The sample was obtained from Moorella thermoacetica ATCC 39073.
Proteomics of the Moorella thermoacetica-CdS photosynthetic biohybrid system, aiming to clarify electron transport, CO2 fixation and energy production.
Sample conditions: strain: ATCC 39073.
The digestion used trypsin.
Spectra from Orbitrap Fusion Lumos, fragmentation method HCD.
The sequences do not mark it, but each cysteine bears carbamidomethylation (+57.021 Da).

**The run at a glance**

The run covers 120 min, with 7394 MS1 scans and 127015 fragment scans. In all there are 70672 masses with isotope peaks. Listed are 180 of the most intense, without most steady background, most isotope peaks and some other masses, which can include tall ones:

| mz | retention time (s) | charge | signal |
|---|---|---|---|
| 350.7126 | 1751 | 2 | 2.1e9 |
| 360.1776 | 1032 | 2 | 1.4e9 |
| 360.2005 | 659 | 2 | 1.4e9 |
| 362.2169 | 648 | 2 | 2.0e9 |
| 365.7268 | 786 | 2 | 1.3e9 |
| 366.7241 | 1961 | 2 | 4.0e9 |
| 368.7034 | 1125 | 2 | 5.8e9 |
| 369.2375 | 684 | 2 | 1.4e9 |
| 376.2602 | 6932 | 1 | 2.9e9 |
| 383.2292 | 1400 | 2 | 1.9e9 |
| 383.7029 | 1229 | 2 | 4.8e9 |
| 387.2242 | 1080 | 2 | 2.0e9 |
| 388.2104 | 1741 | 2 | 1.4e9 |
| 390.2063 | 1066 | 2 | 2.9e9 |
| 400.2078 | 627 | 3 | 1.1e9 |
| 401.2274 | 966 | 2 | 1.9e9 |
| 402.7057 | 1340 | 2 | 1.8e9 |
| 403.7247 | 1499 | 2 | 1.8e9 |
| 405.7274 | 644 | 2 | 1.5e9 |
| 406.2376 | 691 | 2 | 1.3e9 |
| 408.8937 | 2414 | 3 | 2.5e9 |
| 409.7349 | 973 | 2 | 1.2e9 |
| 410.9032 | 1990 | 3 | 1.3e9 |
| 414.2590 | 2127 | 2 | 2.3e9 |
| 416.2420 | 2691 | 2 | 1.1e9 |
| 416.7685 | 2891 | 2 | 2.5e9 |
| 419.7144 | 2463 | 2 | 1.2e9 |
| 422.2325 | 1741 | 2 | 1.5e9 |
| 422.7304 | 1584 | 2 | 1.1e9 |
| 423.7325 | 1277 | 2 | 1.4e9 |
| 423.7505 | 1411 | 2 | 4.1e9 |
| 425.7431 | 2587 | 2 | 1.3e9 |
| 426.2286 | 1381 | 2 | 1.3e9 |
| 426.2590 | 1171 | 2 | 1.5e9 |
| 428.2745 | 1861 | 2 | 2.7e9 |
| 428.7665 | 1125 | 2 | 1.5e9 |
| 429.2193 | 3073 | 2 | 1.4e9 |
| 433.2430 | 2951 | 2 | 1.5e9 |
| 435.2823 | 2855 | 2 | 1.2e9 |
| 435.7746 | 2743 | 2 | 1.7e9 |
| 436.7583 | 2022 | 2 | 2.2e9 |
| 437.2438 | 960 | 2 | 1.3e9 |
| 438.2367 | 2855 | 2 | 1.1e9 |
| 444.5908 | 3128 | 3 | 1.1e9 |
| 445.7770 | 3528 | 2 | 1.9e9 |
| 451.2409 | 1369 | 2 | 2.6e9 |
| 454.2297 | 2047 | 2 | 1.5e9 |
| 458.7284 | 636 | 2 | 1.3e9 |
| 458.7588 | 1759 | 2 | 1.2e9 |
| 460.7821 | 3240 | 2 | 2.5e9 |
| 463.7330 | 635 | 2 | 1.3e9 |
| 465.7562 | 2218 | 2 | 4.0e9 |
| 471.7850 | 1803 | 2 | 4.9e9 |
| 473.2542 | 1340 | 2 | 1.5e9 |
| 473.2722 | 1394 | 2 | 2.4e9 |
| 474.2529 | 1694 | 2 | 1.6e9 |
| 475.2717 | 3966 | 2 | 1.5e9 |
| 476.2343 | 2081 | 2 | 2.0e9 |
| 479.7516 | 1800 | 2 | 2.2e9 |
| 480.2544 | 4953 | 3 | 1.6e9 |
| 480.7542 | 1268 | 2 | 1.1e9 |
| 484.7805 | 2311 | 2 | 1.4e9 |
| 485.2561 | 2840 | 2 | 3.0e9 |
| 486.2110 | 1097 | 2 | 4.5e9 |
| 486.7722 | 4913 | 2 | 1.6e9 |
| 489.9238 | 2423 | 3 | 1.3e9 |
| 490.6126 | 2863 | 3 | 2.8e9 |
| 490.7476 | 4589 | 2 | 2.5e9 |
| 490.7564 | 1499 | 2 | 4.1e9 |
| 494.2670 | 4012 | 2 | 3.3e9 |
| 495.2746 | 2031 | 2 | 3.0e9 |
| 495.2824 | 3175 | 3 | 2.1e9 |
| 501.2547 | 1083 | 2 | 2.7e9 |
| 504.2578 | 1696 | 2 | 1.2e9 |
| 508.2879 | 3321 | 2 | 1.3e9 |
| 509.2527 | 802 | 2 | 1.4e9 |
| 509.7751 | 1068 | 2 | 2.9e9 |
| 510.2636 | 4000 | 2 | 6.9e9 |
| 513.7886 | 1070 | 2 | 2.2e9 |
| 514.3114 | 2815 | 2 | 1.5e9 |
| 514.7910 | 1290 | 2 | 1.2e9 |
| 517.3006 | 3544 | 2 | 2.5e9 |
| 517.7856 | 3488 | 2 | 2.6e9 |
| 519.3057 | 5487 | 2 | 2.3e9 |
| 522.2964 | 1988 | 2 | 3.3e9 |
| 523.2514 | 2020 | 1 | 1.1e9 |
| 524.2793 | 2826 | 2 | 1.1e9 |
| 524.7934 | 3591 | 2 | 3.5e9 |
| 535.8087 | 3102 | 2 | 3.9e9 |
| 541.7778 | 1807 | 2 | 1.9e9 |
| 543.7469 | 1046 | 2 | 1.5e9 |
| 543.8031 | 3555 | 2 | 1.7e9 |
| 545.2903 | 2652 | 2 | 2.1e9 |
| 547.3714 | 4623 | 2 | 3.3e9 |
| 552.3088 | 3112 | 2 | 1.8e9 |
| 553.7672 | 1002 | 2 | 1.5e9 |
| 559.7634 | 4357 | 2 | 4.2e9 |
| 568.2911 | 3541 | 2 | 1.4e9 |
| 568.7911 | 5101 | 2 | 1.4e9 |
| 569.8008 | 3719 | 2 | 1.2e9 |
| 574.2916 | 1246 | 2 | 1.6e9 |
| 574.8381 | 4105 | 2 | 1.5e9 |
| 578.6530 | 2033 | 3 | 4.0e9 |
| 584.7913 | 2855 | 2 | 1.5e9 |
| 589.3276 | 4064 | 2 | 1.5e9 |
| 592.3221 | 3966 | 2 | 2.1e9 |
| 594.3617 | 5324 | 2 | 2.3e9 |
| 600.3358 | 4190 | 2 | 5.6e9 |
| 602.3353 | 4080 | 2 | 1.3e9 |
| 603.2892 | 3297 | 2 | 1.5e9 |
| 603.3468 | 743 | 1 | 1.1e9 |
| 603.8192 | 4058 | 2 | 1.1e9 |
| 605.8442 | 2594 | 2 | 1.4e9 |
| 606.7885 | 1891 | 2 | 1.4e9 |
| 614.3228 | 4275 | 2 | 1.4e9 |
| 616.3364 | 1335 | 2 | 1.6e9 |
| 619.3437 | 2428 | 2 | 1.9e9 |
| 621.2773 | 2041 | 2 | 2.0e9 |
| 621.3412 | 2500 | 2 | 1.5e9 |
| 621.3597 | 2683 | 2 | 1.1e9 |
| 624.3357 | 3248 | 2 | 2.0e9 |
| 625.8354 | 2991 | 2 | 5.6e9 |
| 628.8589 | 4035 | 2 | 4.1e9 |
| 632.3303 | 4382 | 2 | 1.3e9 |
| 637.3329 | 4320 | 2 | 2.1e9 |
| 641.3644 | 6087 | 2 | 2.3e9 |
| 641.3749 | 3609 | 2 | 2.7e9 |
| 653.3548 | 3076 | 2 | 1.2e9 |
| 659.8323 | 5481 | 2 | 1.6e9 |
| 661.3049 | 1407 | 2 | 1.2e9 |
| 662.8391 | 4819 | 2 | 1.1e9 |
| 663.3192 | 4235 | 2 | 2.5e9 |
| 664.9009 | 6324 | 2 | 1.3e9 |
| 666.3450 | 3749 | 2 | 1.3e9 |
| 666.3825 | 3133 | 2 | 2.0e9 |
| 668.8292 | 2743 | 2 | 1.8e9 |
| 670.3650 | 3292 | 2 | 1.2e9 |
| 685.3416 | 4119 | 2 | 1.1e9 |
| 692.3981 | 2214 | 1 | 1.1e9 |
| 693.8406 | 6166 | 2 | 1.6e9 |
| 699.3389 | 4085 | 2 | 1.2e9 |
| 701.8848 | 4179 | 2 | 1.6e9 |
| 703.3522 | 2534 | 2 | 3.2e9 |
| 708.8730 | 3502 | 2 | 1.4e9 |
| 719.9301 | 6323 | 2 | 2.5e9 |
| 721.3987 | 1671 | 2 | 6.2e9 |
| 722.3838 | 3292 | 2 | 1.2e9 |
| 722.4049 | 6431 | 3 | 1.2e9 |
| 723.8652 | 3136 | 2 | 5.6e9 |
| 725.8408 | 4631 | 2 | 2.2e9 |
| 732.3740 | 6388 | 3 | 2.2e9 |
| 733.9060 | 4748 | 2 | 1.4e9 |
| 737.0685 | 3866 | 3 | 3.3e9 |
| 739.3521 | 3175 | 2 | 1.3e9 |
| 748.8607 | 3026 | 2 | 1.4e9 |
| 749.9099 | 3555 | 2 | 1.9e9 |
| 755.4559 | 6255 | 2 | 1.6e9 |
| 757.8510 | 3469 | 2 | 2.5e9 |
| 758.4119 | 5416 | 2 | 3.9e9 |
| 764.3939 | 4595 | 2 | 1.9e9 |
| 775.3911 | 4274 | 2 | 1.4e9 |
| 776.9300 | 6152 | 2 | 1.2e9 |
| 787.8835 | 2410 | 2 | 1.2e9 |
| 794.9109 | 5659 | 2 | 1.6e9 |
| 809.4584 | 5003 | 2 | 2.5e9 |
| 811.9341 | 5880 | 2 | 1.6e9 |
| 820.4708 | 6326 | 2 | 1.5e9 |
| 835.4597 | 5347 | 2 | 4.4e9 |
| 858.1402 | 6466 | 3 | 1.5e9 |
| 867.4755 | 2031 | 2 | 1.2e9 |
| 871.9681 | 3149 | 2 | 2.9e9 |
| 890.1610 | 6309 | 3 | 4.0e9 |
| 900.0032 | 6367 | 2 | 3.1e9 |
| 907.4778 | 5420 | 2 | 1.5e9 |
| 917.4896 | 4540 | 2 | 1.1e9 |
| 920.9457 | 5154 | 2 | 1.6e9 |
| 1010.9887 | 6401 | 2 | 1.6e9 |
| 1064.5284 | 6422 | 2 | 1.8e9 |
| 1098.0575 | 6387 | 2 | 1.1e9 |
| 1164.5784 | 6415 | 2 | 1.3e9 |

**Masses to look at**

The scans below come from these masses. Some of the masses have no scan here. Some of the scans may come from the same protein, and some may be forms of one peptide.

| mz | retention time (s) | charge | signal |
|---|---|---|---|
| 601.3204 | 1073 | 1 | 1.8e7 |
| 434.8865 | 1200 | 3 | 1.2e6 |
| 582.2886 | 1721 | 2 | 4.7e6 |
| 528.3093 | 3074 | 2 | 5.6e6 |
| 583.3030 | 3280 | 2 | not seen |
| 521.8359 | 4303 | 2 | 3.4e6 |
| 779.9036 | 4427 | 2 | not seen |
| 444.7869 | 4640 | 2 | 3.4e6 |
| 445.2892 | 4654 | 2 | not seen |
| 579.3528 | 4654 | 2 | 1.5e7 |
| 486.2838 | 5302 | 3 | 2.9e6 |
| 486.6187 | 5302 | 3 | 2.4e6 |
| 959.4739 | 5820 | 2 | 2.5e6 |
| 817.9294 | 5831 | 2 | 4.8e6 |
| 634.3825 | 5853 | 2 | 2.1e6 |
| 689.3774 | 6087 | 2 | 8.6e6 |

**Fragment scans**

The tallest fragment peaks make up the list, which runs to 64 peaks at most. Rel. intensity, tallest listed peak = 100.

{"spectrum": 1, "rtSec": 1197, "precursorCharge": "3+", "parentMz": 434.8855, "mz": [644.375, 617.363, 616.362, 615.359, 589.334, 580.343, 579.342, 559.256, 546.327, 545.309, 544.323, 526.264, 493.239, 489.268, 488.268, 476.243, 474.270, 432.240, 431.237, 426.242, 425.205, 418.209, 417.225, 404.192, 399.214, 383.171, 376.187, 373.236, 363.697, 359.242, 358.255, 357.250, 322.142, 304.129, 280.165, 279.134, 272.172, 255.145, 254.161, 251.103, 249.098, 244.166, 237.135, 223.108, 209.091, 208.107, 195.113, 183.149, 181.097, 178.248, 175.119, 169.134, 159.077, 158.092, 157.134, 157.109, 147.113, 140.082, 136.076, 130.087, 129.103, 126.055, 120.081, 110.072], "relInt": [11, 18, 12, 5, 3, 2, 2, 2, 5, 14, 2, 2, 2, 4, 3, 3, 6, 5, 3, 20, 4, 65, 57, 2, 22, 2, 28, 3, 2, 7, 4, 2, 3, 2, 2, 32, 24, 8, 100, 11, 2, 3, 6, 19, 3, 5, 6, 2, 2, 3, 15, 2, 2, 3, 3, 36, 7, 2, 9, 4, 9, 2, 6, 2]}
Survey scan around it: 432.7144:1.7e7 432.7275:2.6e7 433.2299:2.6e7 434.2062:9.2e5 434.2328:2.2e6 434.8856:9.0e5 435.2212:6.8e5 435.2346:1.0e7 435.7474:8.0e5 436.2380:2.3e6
Candidates, best first:
#1 QEFTAHLSGGQK, 90%
Source protein: ABC transporter related protein (Moth_1456, Q2RIH3)
What each peak is: 147.113 [y1] | 195.113 [y4²⁺] | 476.243 [y5] | 589.334 [y6] | 363.697 [y7²⁺] | 399.214 [y8²⁺] | 129.103 [y1-H2O] | 130.087 [y1-NH3] | 559.256 [b5-H2O] | 110.072 [imm H] | 120.081 [imm F]

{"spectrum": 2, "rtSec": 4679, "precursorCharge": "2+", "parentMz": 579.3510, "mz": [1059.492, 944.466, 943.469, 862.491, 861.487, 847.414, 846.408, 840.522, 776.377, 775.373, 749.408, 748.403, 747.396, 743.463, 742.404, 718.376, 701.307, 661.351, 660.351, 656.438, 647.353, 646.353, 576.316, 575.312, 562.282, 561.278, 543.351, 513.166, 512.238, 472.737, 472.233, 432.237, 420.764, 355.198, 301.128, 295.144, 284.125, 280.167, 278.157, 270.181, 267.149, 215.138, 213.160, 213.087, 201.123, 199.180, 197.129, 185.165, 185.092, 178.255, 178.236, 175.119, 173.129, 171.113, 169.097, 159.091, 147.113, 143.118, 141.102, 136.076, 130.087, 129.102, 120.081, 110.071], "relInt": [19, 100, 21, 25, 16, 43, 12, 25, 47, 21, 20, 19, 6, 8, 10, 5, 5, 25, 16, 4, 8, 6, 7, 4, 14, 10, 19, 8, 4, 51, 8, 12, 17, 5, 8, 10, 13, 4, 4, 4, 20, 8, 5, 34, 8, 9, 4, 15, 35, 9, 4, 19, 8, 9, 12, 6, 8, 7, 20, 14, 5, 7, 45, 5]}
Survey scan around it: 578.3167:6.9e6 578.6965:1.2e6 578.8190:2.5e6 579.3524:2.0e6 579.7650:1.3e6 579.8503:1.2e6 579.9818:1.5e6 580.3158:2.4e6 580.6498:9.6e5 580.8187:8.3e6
Candidates, best first:
#1 IGFPSIPVTVK, 99%
Source protein: ABC transporter related protein (Moth_1456, Q2RIH3)
What each peak is: 147.113 [y1] | 543.351 [y5] | 656.438 [y6] | 743.463 [y7] | 840.522 [y8] | 420.764 [y8²⁺] | 171.113 [b2] | 129.102 [y1-H2O] | 130.087 [y1-NH3] | 143.118 [a2] | 120.081 [imm F]

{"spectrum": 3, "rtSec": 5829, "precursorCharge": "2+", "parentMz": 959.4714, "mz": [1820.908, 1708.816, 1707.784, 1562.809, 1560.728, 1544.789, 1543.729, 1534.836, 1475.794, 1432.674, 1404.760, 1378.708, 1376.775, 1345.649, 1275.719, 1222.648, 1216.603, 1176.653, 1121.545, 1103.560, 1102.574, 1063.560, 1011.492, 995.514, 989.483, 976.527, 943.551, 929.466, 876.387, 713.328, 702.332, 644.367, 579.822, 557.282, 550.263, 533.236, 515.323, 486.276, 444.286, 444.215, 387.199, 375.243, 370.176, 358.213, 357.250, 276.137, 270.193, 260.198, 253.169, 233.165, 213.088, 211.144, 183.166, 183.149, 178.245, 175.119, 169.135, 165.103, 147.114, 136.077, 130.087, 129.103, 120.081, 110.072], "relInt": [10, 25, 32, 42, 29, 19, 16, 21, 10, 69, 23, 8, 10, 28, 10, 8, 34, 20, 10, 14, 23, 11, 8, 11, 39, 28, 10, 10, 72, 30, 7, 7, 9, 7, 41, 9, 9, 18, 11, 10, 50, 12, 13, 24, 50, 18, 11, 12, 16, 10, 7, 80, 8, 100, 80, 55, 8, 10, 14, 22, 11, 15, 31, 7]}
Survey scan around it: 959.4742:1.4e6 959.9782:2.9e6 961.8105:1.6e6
Candidates, best first:
#1 PLFQSENLIYYYPDR, 99%
Source protein: ABC transporter related protein (Moth_1456, Q2RIH3)
What each peak is: 175.119 [y1] | 387.199 [y3] | 550.263 [y4] | 713.328 [y5] | 876.387 [y6] | 989.483 [y7] | 1102.574 [y8] | 1216.603 [y9] | 1345.649 [y10] | 1432.674 [y11] | 1560.728 [y12] | 1707.784 [y13] | 1820.908 [y14] | 211.144 [b2] | 358.213 [b3] | 486.276 [b4] | 702.332 [b6] | 929.466 [b8] | 370.176 [y3-NH3] | 533.236 [y4-NH3] | 1543.729 [y12-NH3] | 183.149 [a2] | 213.088 [internal PD] | 276.137 [internal FQ] | 120.081 [imm F] | 136.077 [imm Y]

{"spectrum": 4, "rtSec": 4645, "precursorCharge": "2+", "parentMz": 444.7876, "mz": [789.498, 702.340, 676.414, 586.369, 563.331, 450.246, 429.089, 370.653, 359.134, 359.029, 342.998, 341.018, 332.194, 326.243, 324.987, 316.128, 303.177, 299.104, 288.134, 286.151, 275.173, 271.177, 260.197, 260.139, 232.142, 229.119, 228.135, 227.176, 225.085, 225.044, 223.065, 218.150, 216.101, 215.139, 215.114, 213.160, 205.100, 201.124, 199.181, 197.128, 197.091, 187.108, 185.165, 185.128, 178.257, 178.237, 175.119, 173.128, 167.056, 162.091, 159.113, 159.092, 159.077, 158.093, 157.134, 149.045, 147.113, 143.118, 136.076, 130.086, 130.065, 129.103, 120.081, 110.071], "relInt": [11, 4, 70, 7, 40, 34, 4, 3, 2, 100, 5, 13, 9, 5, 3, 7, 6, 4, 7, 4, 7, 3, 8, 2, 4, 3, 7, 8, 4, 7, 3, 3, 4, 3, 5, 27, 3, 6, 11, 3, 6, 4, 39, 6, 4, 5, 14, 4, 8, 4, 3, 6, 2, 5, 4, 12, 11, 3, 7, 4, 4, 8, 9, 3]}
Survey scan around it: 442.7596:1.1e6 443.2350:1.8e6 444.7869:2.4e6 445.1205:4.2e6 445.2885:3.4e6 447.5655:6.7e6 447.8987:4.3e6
Candidates, best first:
#1 VLLLFAGR, 99%
Source protein: ABC transporter related protein (Moth_1456, Q2RIH3)
What each peak is: 175.119 [y1] | 232.142 [y2] | 303.177 [y3] | 450.246 [y4] | 563.331 [y5] | 676.414 [y6] | 789.498 [y7] | 213.160 [b2] | 326.243 [b3] | 158.093 [y1-NH3] | 215.114 [y2-NH3] | 286.151 [y3-NH3] | 185.165 [a2] | 199.181 [internal LL-CO] | 227.176 [internal LL] | 120.081 [imm F]

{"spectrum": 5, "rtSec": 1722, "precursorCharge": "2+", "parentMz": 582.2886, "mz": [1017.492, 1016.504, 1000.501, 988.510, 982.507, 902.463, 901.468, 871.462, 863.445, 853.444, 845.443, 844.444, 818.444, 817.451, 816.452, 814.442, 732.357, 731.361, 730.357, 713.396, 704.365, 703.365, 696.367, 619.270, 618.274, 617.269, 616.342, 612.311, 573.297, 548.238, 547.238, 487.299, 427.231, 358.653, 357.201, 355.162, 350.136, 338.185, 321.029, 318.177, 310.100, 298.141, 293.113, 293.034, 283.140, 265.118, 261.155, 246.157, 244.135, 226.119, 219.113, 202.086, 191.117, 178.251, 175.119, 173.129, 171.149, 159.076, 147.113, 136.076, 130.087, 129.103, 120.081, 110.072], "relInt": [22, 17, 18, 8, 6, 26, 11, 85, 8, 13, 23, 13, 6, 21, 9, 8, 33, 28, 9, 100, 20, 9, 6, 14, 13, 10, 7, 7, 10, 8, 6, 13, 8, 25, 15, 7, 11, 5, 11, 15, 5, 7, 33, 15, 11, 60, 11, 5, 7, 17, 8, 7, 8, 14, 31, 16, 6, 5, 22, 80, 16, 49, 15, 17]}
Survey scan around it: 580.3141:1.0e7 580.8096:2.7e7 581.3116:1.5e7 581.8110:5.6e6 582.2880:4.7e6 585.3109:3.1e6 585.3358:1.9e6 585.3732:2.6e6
Candidates, best first:
#1 YEGTPEQLAR, 99%
Source protein: ABC transporter related protein (Moth_1456, Q2RIH3)
What each peak is: 175.119 [y1] | 246.157 [y2] | 487.299 [y4] | 616.342 [y5] | 713.396 [y6] | 357.201 [y6²⁺] | 814.442 [y7] | 871.462 [y8] | 1000.501 [y9] | 293.113 [b2] | 350.136 [b3] | 548.238 [b5] | 696.367 [y6-NH3] | 427.231 [y8-H2O²⁺] | 265.118 [a2] | 159.076 [internal GT] | 355.162 [internal PEQ] | 136.076 [imm Y]

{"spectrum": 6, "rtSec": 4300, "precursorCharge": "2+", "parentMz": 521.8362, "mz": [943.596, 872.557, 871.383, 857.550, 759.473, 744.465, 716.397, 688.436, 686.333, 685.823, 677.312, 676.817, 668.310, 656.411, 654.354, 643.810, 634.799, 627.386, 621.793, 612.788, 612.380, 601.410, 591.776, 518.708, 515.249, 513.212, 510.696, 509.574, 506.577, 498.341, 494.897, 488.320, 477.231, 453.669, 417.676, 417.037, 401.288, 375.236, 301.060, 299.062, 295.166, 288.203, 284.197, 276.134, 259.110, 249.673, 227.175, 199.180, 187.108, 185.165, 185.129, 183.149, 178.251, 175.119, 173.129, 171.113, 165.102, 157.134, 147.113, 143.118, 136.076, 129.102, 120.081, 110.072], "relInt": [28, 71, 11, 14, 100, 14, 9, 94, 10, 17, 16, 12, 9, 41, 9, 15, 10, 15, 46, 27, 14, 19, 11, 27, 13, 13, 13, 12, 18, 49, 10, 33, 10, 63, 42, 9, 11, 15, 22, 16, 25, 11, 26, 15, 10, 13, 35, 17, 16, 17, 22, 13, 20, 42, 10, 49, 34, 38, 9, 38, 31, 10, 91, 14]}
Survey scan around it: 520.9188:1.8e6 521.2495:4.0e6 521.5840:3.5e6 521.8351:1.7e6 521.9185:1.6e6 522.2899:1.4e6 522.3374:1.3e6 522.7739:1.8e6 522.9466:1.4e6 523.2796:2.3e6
Candidates, best first:
#1 VALASILVTR, 99%
Source protein: ABC transporter related protein (Moth_1456, Q2RIH3)
What each peak is: 175.119 [y1] | 375.236 [y3] | 488.320 [y4] | 601.410 [y5] | 688.436 [y6] | 759.473 [y7] | 872.557 [y8] | 943.596 [y9] | 171.113 [b2] | 284.197 [b3] | 143.118 [a2]

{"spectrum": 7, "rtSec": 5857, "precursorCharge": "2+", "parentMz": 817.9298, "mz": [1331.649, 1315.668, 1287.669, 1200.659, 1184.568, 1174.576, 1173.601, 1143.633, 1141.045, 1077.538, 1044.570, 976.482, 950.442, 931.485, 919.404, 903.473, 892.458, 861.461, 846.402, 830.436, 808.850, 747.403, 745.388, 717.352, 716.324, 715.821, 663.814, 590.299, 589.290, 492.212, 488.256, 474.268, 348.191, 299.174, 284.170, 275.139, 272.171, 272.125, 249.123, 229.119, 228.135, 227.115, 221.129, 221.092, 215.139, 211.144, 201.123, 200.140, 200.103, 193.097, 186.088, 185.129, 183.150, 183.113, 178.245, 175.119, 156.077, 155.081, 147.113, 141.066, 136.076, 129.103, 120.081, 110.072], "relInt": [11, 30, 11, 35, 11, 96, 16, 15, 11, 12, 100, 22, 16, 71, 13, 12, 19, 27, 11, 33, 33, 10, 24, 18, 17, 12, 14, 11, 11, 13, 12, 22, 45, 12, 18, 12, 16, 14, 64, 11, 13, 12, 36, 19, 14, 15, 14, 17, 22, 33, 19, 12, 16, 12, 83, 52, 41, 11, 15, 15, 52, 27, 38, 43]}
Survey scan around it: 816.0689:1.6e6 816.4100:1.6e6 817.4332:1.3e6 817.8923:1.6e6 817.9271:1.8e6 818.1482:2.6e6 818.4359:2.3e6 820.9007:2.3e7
Candidates, best first:
#1 GYVDGVLTLQDALDR, 90%
Source protein: ABC transporter related protein (Moth_1456, Q2RIH3)
What each peak is: 175.119 [y1] | 474.268 [y4] | 589.290 [y5] | 717.352 [y6] | 830.436 [y7] | 931.485 [y8] | 1044.570 [y9] | 1143.633 [y10] | 1200.659 [y11] | 221.092 [b2] | 492.212 [b5] | 193.097 [a2] | 272.125 [internal VDG] | 136.076 [imm Y]

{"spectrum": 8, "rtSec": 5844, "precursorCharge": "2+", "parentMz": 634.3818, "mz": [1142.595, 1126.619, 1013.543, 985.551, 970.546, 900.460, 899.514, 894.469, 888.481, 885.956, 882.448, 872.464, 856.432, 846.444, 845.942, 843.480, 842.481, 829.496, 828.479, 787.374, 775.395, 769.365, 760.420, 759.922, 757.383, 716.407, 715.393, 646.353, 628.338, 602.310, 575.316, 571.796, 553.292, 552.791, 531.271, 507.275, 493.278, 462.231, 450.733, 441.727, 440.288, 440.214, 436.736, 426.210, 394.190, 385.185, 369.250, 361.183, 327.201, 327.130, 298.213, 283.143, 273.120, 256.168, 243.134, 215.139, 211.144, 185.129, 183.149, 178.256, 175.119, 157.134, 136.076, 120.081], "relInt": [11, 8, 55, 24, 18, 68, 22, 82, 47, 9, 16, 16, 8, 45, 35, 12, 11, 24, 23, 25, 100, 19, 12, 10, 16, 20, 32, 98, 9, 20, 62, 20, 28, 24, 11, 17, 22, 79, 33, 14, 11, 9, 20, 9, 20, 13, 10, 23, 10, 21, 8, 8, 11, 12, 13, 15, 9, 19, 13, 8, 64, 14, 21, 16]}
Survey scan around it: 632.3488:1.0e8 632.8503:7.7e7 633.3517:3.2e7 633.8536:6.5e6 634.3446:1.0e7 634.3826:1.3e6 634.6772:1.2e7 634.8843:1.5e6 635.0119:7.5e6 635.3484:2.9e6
Candidates, best first:
#1 LALAAILAMQPR, 99%
Source protein: ABC transporter related protein (Moth_1456, Q2RIH3)
What each peak is: 175.119 [y1] | 531.271 [y4] | 602.310 [y5] | 715.393 [y6] | 828.479 [y7] | 899.514 [y8] | 970.546 [y9] | 185.129 [b2] | 298.213 [b3] | 369.250 [b4] | 440.288 [b5] | 157.134 [a2]
Likely interfering peptide: LPGDRPYTLLEALTADR/3 at m/z 634.34, with 211.144 [b2] | 361.183 [y3] | 462.231 [y4] | 575.316 [y5] | 646.353 [y6] | 775.395 [y7] | 888.481 [y8] | 900.460 [b8] | 1013.543 [b9] | 1126.619 [b10]

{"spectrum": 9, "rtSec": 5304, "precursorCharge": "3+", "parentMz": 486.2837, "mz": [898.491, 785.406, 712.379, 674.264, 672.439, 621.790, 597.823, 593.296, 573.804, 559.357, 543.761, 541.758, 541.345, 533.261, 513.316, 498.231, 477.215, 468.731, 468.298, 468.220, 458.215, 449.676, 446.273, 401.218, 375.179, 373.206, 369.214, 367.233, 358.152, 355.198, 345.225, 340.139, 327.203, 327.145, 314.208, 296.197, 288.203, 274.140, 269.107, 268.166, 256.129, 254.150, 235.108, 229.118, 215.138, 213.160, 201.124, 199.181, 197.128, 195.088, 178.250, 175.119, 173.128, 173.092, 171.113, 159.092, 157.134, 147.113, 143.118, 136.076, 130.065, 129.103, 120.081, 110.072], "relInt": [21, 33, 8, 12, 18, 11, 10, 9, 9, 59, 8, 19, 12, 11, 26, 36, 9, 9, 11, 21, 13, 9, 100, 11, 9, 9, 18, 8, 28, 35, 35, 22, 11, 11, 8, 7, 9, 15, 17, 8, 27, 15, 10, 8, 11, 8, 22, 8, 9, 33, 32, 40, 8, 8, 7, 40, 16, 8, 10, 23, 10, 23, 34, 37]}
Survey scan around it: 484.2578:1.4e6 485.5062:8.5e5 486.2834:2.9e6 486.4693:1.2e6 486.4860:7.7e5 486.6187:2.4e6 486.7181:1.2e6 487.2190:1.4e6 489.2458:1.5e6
Candidates, best first:
#1 LKDELGELLTGLR, 99%
Source protein: ABC transporter related protein (Moth_1456, Q2RIH3)
What each peak is: 175.119 [y1] | 288.203 [y2] | 345.225 [y3] | 446.273 [y4] | 559.357 [y5] | 672.439 [y6] | 785.406 [b7] | 898.491 [b8] | 541.345 [y5-H2O]

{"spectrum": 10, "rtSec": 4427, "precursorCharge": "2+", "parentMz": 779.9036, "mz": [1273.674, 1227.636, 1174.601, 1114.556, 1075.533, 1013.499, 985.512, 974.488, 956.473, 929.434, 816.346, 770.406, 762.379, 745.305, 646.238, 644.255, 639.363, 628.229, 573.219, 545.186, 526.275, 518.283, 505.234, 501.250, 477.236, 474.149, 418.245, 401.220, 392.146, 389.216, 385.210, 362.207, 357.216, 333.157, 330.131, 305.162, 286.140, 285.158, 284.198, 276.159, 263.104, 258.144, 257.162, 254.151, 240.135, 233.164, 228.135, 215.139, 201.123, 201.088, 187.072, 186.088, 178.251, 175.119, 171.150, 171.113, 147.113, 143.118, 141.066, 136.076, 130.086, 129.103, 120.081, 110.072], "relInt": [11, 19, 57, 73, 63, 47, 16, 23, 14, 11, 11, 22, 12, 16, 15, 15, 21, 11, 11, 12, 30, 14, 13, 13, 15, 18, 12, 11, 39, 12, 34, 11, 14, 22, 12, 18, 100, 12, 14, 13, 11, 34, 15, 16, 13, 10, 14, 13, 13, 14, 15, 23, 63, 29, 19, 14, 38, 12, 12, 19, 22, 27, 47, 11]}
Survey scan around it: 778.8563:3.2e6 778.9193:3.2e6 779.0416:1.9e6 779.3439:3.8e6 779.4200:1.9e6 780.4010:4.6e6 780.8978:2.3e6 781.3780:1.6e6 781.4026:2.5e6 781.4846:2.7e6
Candidates, best first: none found

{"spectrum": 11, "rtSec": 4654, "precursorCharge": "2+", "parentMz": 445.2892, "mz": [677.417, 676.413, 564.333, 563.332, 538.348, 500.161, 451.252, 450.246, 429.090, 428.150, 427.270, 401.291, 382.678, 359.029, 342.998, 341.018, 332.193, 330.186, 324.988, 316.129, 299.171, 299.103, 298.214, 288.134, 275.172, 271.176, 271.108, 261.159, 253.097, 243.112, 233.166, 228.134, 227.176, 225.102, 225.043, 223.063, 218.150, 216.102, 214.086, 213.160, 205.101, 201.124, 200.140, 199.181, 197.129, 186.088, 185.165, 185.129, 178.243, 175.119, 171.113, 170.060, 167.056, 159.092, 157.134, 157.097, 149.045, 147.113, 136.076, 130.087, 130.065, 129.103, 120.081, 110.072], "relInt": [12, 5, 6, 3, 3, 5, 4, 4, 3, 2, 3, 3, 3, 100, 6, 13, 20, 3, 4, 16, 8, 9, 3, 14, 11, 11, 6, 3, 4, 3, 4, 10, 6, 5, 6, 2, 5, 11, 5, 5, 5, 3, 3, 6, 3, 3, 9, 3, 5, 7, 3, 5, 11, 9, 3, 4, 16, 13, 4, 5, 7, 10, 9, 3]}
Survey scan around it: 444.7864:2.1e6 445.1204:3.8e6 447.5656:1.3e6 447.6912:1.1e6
Candidates, best first:
#1 VLLLFAGR selected as M+1, 60%
Source protein: ABC transporter related protein (Moth_1456, Q2RIH3), if the peptide is right
What each peak is: 175.119 [y1] | 450.246 [y4] | 563.332 [y5] | 676.413 [y6] | 213.160 [b2] | 185.165 [a2] | 120.081 [imm F] | 564.333 [y5 iso1] | 677.417 [y6 iso1]

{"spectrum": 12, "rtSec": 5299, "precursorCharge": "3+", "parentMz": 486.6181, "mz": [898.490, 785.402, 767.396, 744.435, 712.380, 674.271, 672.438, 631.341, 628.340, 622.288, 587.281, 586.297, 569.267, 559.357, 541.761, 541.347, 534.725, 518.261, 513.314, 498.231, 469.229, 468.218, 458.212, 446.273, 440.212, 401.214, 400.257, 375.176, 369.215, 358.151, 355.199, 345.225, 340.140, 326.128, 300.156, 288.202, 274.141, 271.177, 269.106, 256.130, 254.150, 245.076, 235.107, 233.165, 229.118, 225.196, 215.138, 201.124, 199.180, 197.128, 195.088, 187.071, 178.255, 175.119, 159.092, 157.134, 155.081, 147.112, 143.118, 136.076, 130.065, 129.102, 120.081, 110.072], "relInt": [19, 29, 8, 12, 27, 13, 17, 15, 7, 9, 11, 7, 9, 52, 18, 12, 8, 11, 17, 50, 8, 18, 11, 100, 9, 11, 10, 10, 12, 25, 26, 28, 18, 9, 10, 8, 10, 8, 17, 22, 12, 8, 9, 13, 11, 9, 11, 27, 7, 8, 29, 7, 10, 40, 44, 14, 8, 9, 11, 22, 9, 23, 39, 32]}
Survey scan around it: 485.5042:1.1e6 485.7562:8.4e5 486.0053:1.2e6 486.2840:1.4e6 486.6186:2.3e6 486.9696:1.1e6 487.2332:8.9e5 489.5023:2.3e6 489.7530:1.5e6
Candidates, best first:
#1 LKDELGELLTGLR selected as M+1, 98%
Source protein: ABC transporter related protein (Moth_1456, Q2RIH3)
What each peak is: 175.119 [y1] | 288.202 [y2] | 345.225 [y3] | 446.273 [y4] | 559.357 [y5] | 672.438 [y6] | 785.402 [b7] | 898.490 [b8] | 271.177 [y2-NH3] | 541.347 [y5-H2O] | 469.229 [b4-NH3] | 767.396 [b7-H2O] | 300.156 [internal ELG]

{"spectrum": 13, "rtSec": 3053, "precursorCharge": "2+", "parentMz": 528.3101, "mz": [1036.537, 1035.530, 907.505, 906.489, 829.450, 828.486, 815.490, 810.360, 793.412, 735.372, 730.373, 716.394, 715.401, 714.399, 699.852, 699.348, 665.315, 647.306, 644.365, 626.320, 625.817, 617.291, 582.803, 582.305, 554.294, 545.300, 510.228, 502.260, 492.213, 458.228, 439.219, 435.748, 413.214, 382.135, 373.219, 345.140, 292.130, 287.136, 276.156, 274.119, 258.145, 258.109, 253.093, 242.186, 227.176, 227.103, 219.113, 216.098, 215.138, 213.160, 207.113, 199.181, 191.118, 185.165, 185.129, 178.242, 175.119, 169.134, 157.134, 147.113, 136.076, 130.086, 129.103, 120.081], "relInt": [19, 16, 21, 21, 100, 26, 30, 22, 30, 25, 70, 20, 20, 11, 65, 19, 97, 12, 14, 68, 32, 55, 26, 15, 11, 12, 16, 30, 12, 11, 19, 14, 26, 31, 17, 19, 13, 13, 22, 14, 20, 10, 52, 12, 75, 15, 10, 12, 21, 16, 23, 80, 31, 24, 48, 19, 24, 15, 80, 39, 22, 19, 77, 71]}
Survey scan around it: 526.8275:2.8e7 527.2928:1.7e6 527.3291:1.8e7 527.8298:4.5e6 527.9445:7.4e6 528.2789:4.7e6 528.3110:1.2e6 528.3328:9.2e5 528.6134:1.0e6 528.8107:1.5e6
Candidates, best first:
#1 LLVLDEPTR, 95%
Source protein: ABC transporter related protein (Moth_1456, Q2RIH3)
What each peak is: 175.119 [y1] | 373.219 [y3] | 502.260 [y4] | 617.291 [y5] | 730.373 [y6] | 829.450 [y7] | 227.176 [b2] | 199.181 [a2]
Likely interfering peptide: LAFSGAELKPEYEK/3 at m/z 527.94, with 147.113 [y1] | 185.129 [b2] | 276.156 [y2] | 439.219 [y3] | 665.315 [y5] | 793.412 [y6] | 906.489 [y7]

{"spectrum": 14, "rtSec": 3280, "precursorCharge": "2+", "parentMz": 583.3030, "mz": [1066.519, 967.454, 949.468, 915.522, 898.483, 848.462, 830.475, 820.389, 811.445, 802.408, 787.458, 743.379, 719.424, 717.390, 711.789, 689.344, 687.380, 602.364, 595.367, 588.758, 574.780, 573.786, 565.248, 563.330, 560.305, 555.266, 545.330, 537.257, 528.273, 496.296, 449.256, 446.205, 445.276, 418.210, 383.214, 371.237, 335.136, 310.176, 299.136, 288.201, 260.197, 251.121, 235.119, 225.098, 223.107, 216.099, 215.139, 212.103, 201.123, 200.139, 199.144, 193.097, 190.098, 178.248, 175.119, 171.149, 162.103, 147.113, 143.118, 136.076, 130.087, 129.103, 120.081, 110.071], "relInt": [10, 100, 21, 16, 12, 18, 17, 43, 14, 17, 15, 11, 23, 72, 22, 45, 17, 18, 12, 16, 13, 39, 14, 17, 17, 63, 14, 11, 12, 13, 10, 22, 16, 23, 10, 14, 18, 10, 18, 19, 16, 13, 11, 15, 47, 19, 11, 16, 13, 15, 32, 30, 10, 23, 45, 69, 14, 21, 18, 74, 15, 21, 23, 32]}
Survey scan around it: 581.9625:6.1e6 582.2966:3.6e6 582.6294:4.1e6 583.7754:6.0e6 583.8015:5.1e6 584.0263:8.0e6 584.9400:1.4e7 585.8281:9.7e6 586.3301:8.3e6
Candidates, best first:
#1 VVFMEDGQLK, 50%
#2 VVFMEDGQIK, 50%
Mass alone cannot separate the I and L versions.
Source protein: ABC transporter related protein (Moth_1456, Q2RIH3)
What each peak is (best match): 147.113 [y1] | 260.197 [y2] | 445.276 [y4] | 560.305 [y5] | 689.344 [y6] | 820.389 [y7] | 967.454 [y8] | 1066.519 [y9] | 199.144 [b2] | 129.103 [y1-H2O] | 130.087 [y1-NH3] | 171.149 [a2] | 574.780 [prec-NH3²⁺] | 120.081 [imm F]
Likely interfering peptide: GYNIDSLAVGR/2 at m/z 582.80, with 175.119 [y1] | 335.136 [b3] | 602.364 [y6] | 717.390 [y7] | 830.475 [y8]

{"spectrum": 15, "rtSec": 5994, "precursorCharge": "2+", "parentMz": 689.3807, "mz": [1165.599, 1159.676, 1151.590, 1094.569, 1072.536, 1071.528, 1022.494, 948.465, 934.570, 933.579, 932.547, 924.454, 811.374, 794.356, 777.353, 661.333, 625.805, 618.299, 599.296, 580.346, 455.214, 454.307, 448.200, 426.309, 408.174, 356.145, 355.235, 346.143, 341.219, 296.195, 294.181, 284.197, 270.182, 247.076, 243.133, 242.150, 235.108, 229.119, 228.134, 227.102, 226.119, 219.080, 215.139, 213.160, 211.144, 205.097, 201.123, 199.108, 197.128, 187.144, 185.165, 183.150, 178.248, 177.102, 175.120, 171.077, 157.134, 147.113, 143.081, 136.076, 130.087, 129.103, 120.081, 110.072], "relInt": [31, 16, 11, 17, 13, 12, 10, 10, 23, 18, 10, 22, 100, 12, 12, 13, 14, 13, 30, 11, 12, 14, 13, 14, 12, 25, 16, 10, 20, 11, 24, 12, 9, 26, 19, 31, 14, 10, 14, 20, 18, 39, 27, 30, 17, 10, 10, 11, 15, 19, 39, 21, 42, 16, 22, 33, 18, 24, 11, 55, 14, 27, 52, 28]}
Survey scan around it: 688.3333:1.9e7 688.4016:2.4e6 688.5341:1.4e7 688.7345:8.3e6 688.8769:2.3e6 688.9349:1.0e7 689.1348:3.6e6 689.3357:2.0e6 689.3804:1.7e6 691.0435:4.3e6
Candidates, best first:
#1 VLAGLIPDFYGGR, 99%
Source protein: ABC transporter related protein (Moth_1456, Q2RIH3)
What each peak is: 175.120 [y1] | 599.296 [y5] | 811.374 [y7] | 924.454 [y8] | 1094.569 [y10] | 1165.599 [y11] | 213.160 [b2] | 284.197 [b3] | 341.219 [b4] | 454.307 [b5] | 794.356 [y7-NH3] | 185.165 [a2] | 426.309 [a5] | 242.150 [internal LAG] | 355.235 [internal LAGL] | 120.081 [imm F] | 136.076 [imm Y]

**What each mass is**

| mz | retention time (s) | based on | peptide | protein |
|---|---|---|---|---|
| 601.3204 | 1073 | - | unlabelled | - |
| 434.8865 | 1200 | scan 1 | QEFTAHLSGGQK | ABC transporter related protein (Q2RIH3) |
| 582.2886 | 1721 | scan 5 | YEGTPEQLAR | ABC transporter related protein (Q2RIH3) |
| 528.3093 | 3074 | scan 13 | LLVLDEPTR | ABC transporter related protein (Q2RIH3) |
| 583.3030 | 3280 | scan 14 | VVFMEDGQLK (I or L uncertain) | ABC transporter related protein (Q2RIH3) |
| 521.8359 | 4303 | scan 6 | VALASILVTR | ABC transporter related protein (Q2RIH3) |
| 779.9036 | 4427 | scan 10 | unlabelled | - |
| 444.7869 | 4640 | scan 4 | VLLLFAGR | ABC transporter related protein (Q2RIH3) |
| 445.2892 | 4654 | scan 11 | VLLLFAGR selected as M+1 (uncertain) | ABC transporter related protein (Q2RIH3), if the peptide is right |
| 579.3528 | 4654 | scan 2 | IGFPSIPVTVK | ABC transporter related protein (Q2RIH3) |
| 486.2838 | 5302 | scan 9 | LKDELGELLTGLR | ABC transporter related protein (Q2RIH3) |
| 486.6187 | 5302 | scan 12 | LKDELGELLTGLR selected as M+1 | ABC transporter related protein (Q2RIH3) |
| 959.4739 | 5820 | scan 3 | PLFQSENLIYYYPDR | ABC transporter related protein (Q2RIH3) |
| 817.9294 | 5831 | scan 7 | GYVDGVLTLQDALDR | ABC transporter related protein (Q2RIH3) |
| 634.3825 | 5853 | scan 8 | LALAAILAMQPR | ABC transporter related protein (Q2RIH3) |
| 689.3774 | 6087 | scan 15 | VLAGLIPDFYGGR | ABC transporter related protein (Q2RIH3) |

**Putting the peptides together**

- Scans 1, 2, 3, 4, 5, 6, 7, 8, 9, 12, 13, 14 and 15: 12 peptides of ABC transporter related protein (Moth_1456, Q2RIH3). These scans cover residues 2-16, 50-62, 138-149, 152-163, 214-233, 253-263, 432-441, 444-452, 458-470, 493-500 and 527-541 of its 553 residues. Scan 11 may belong here too.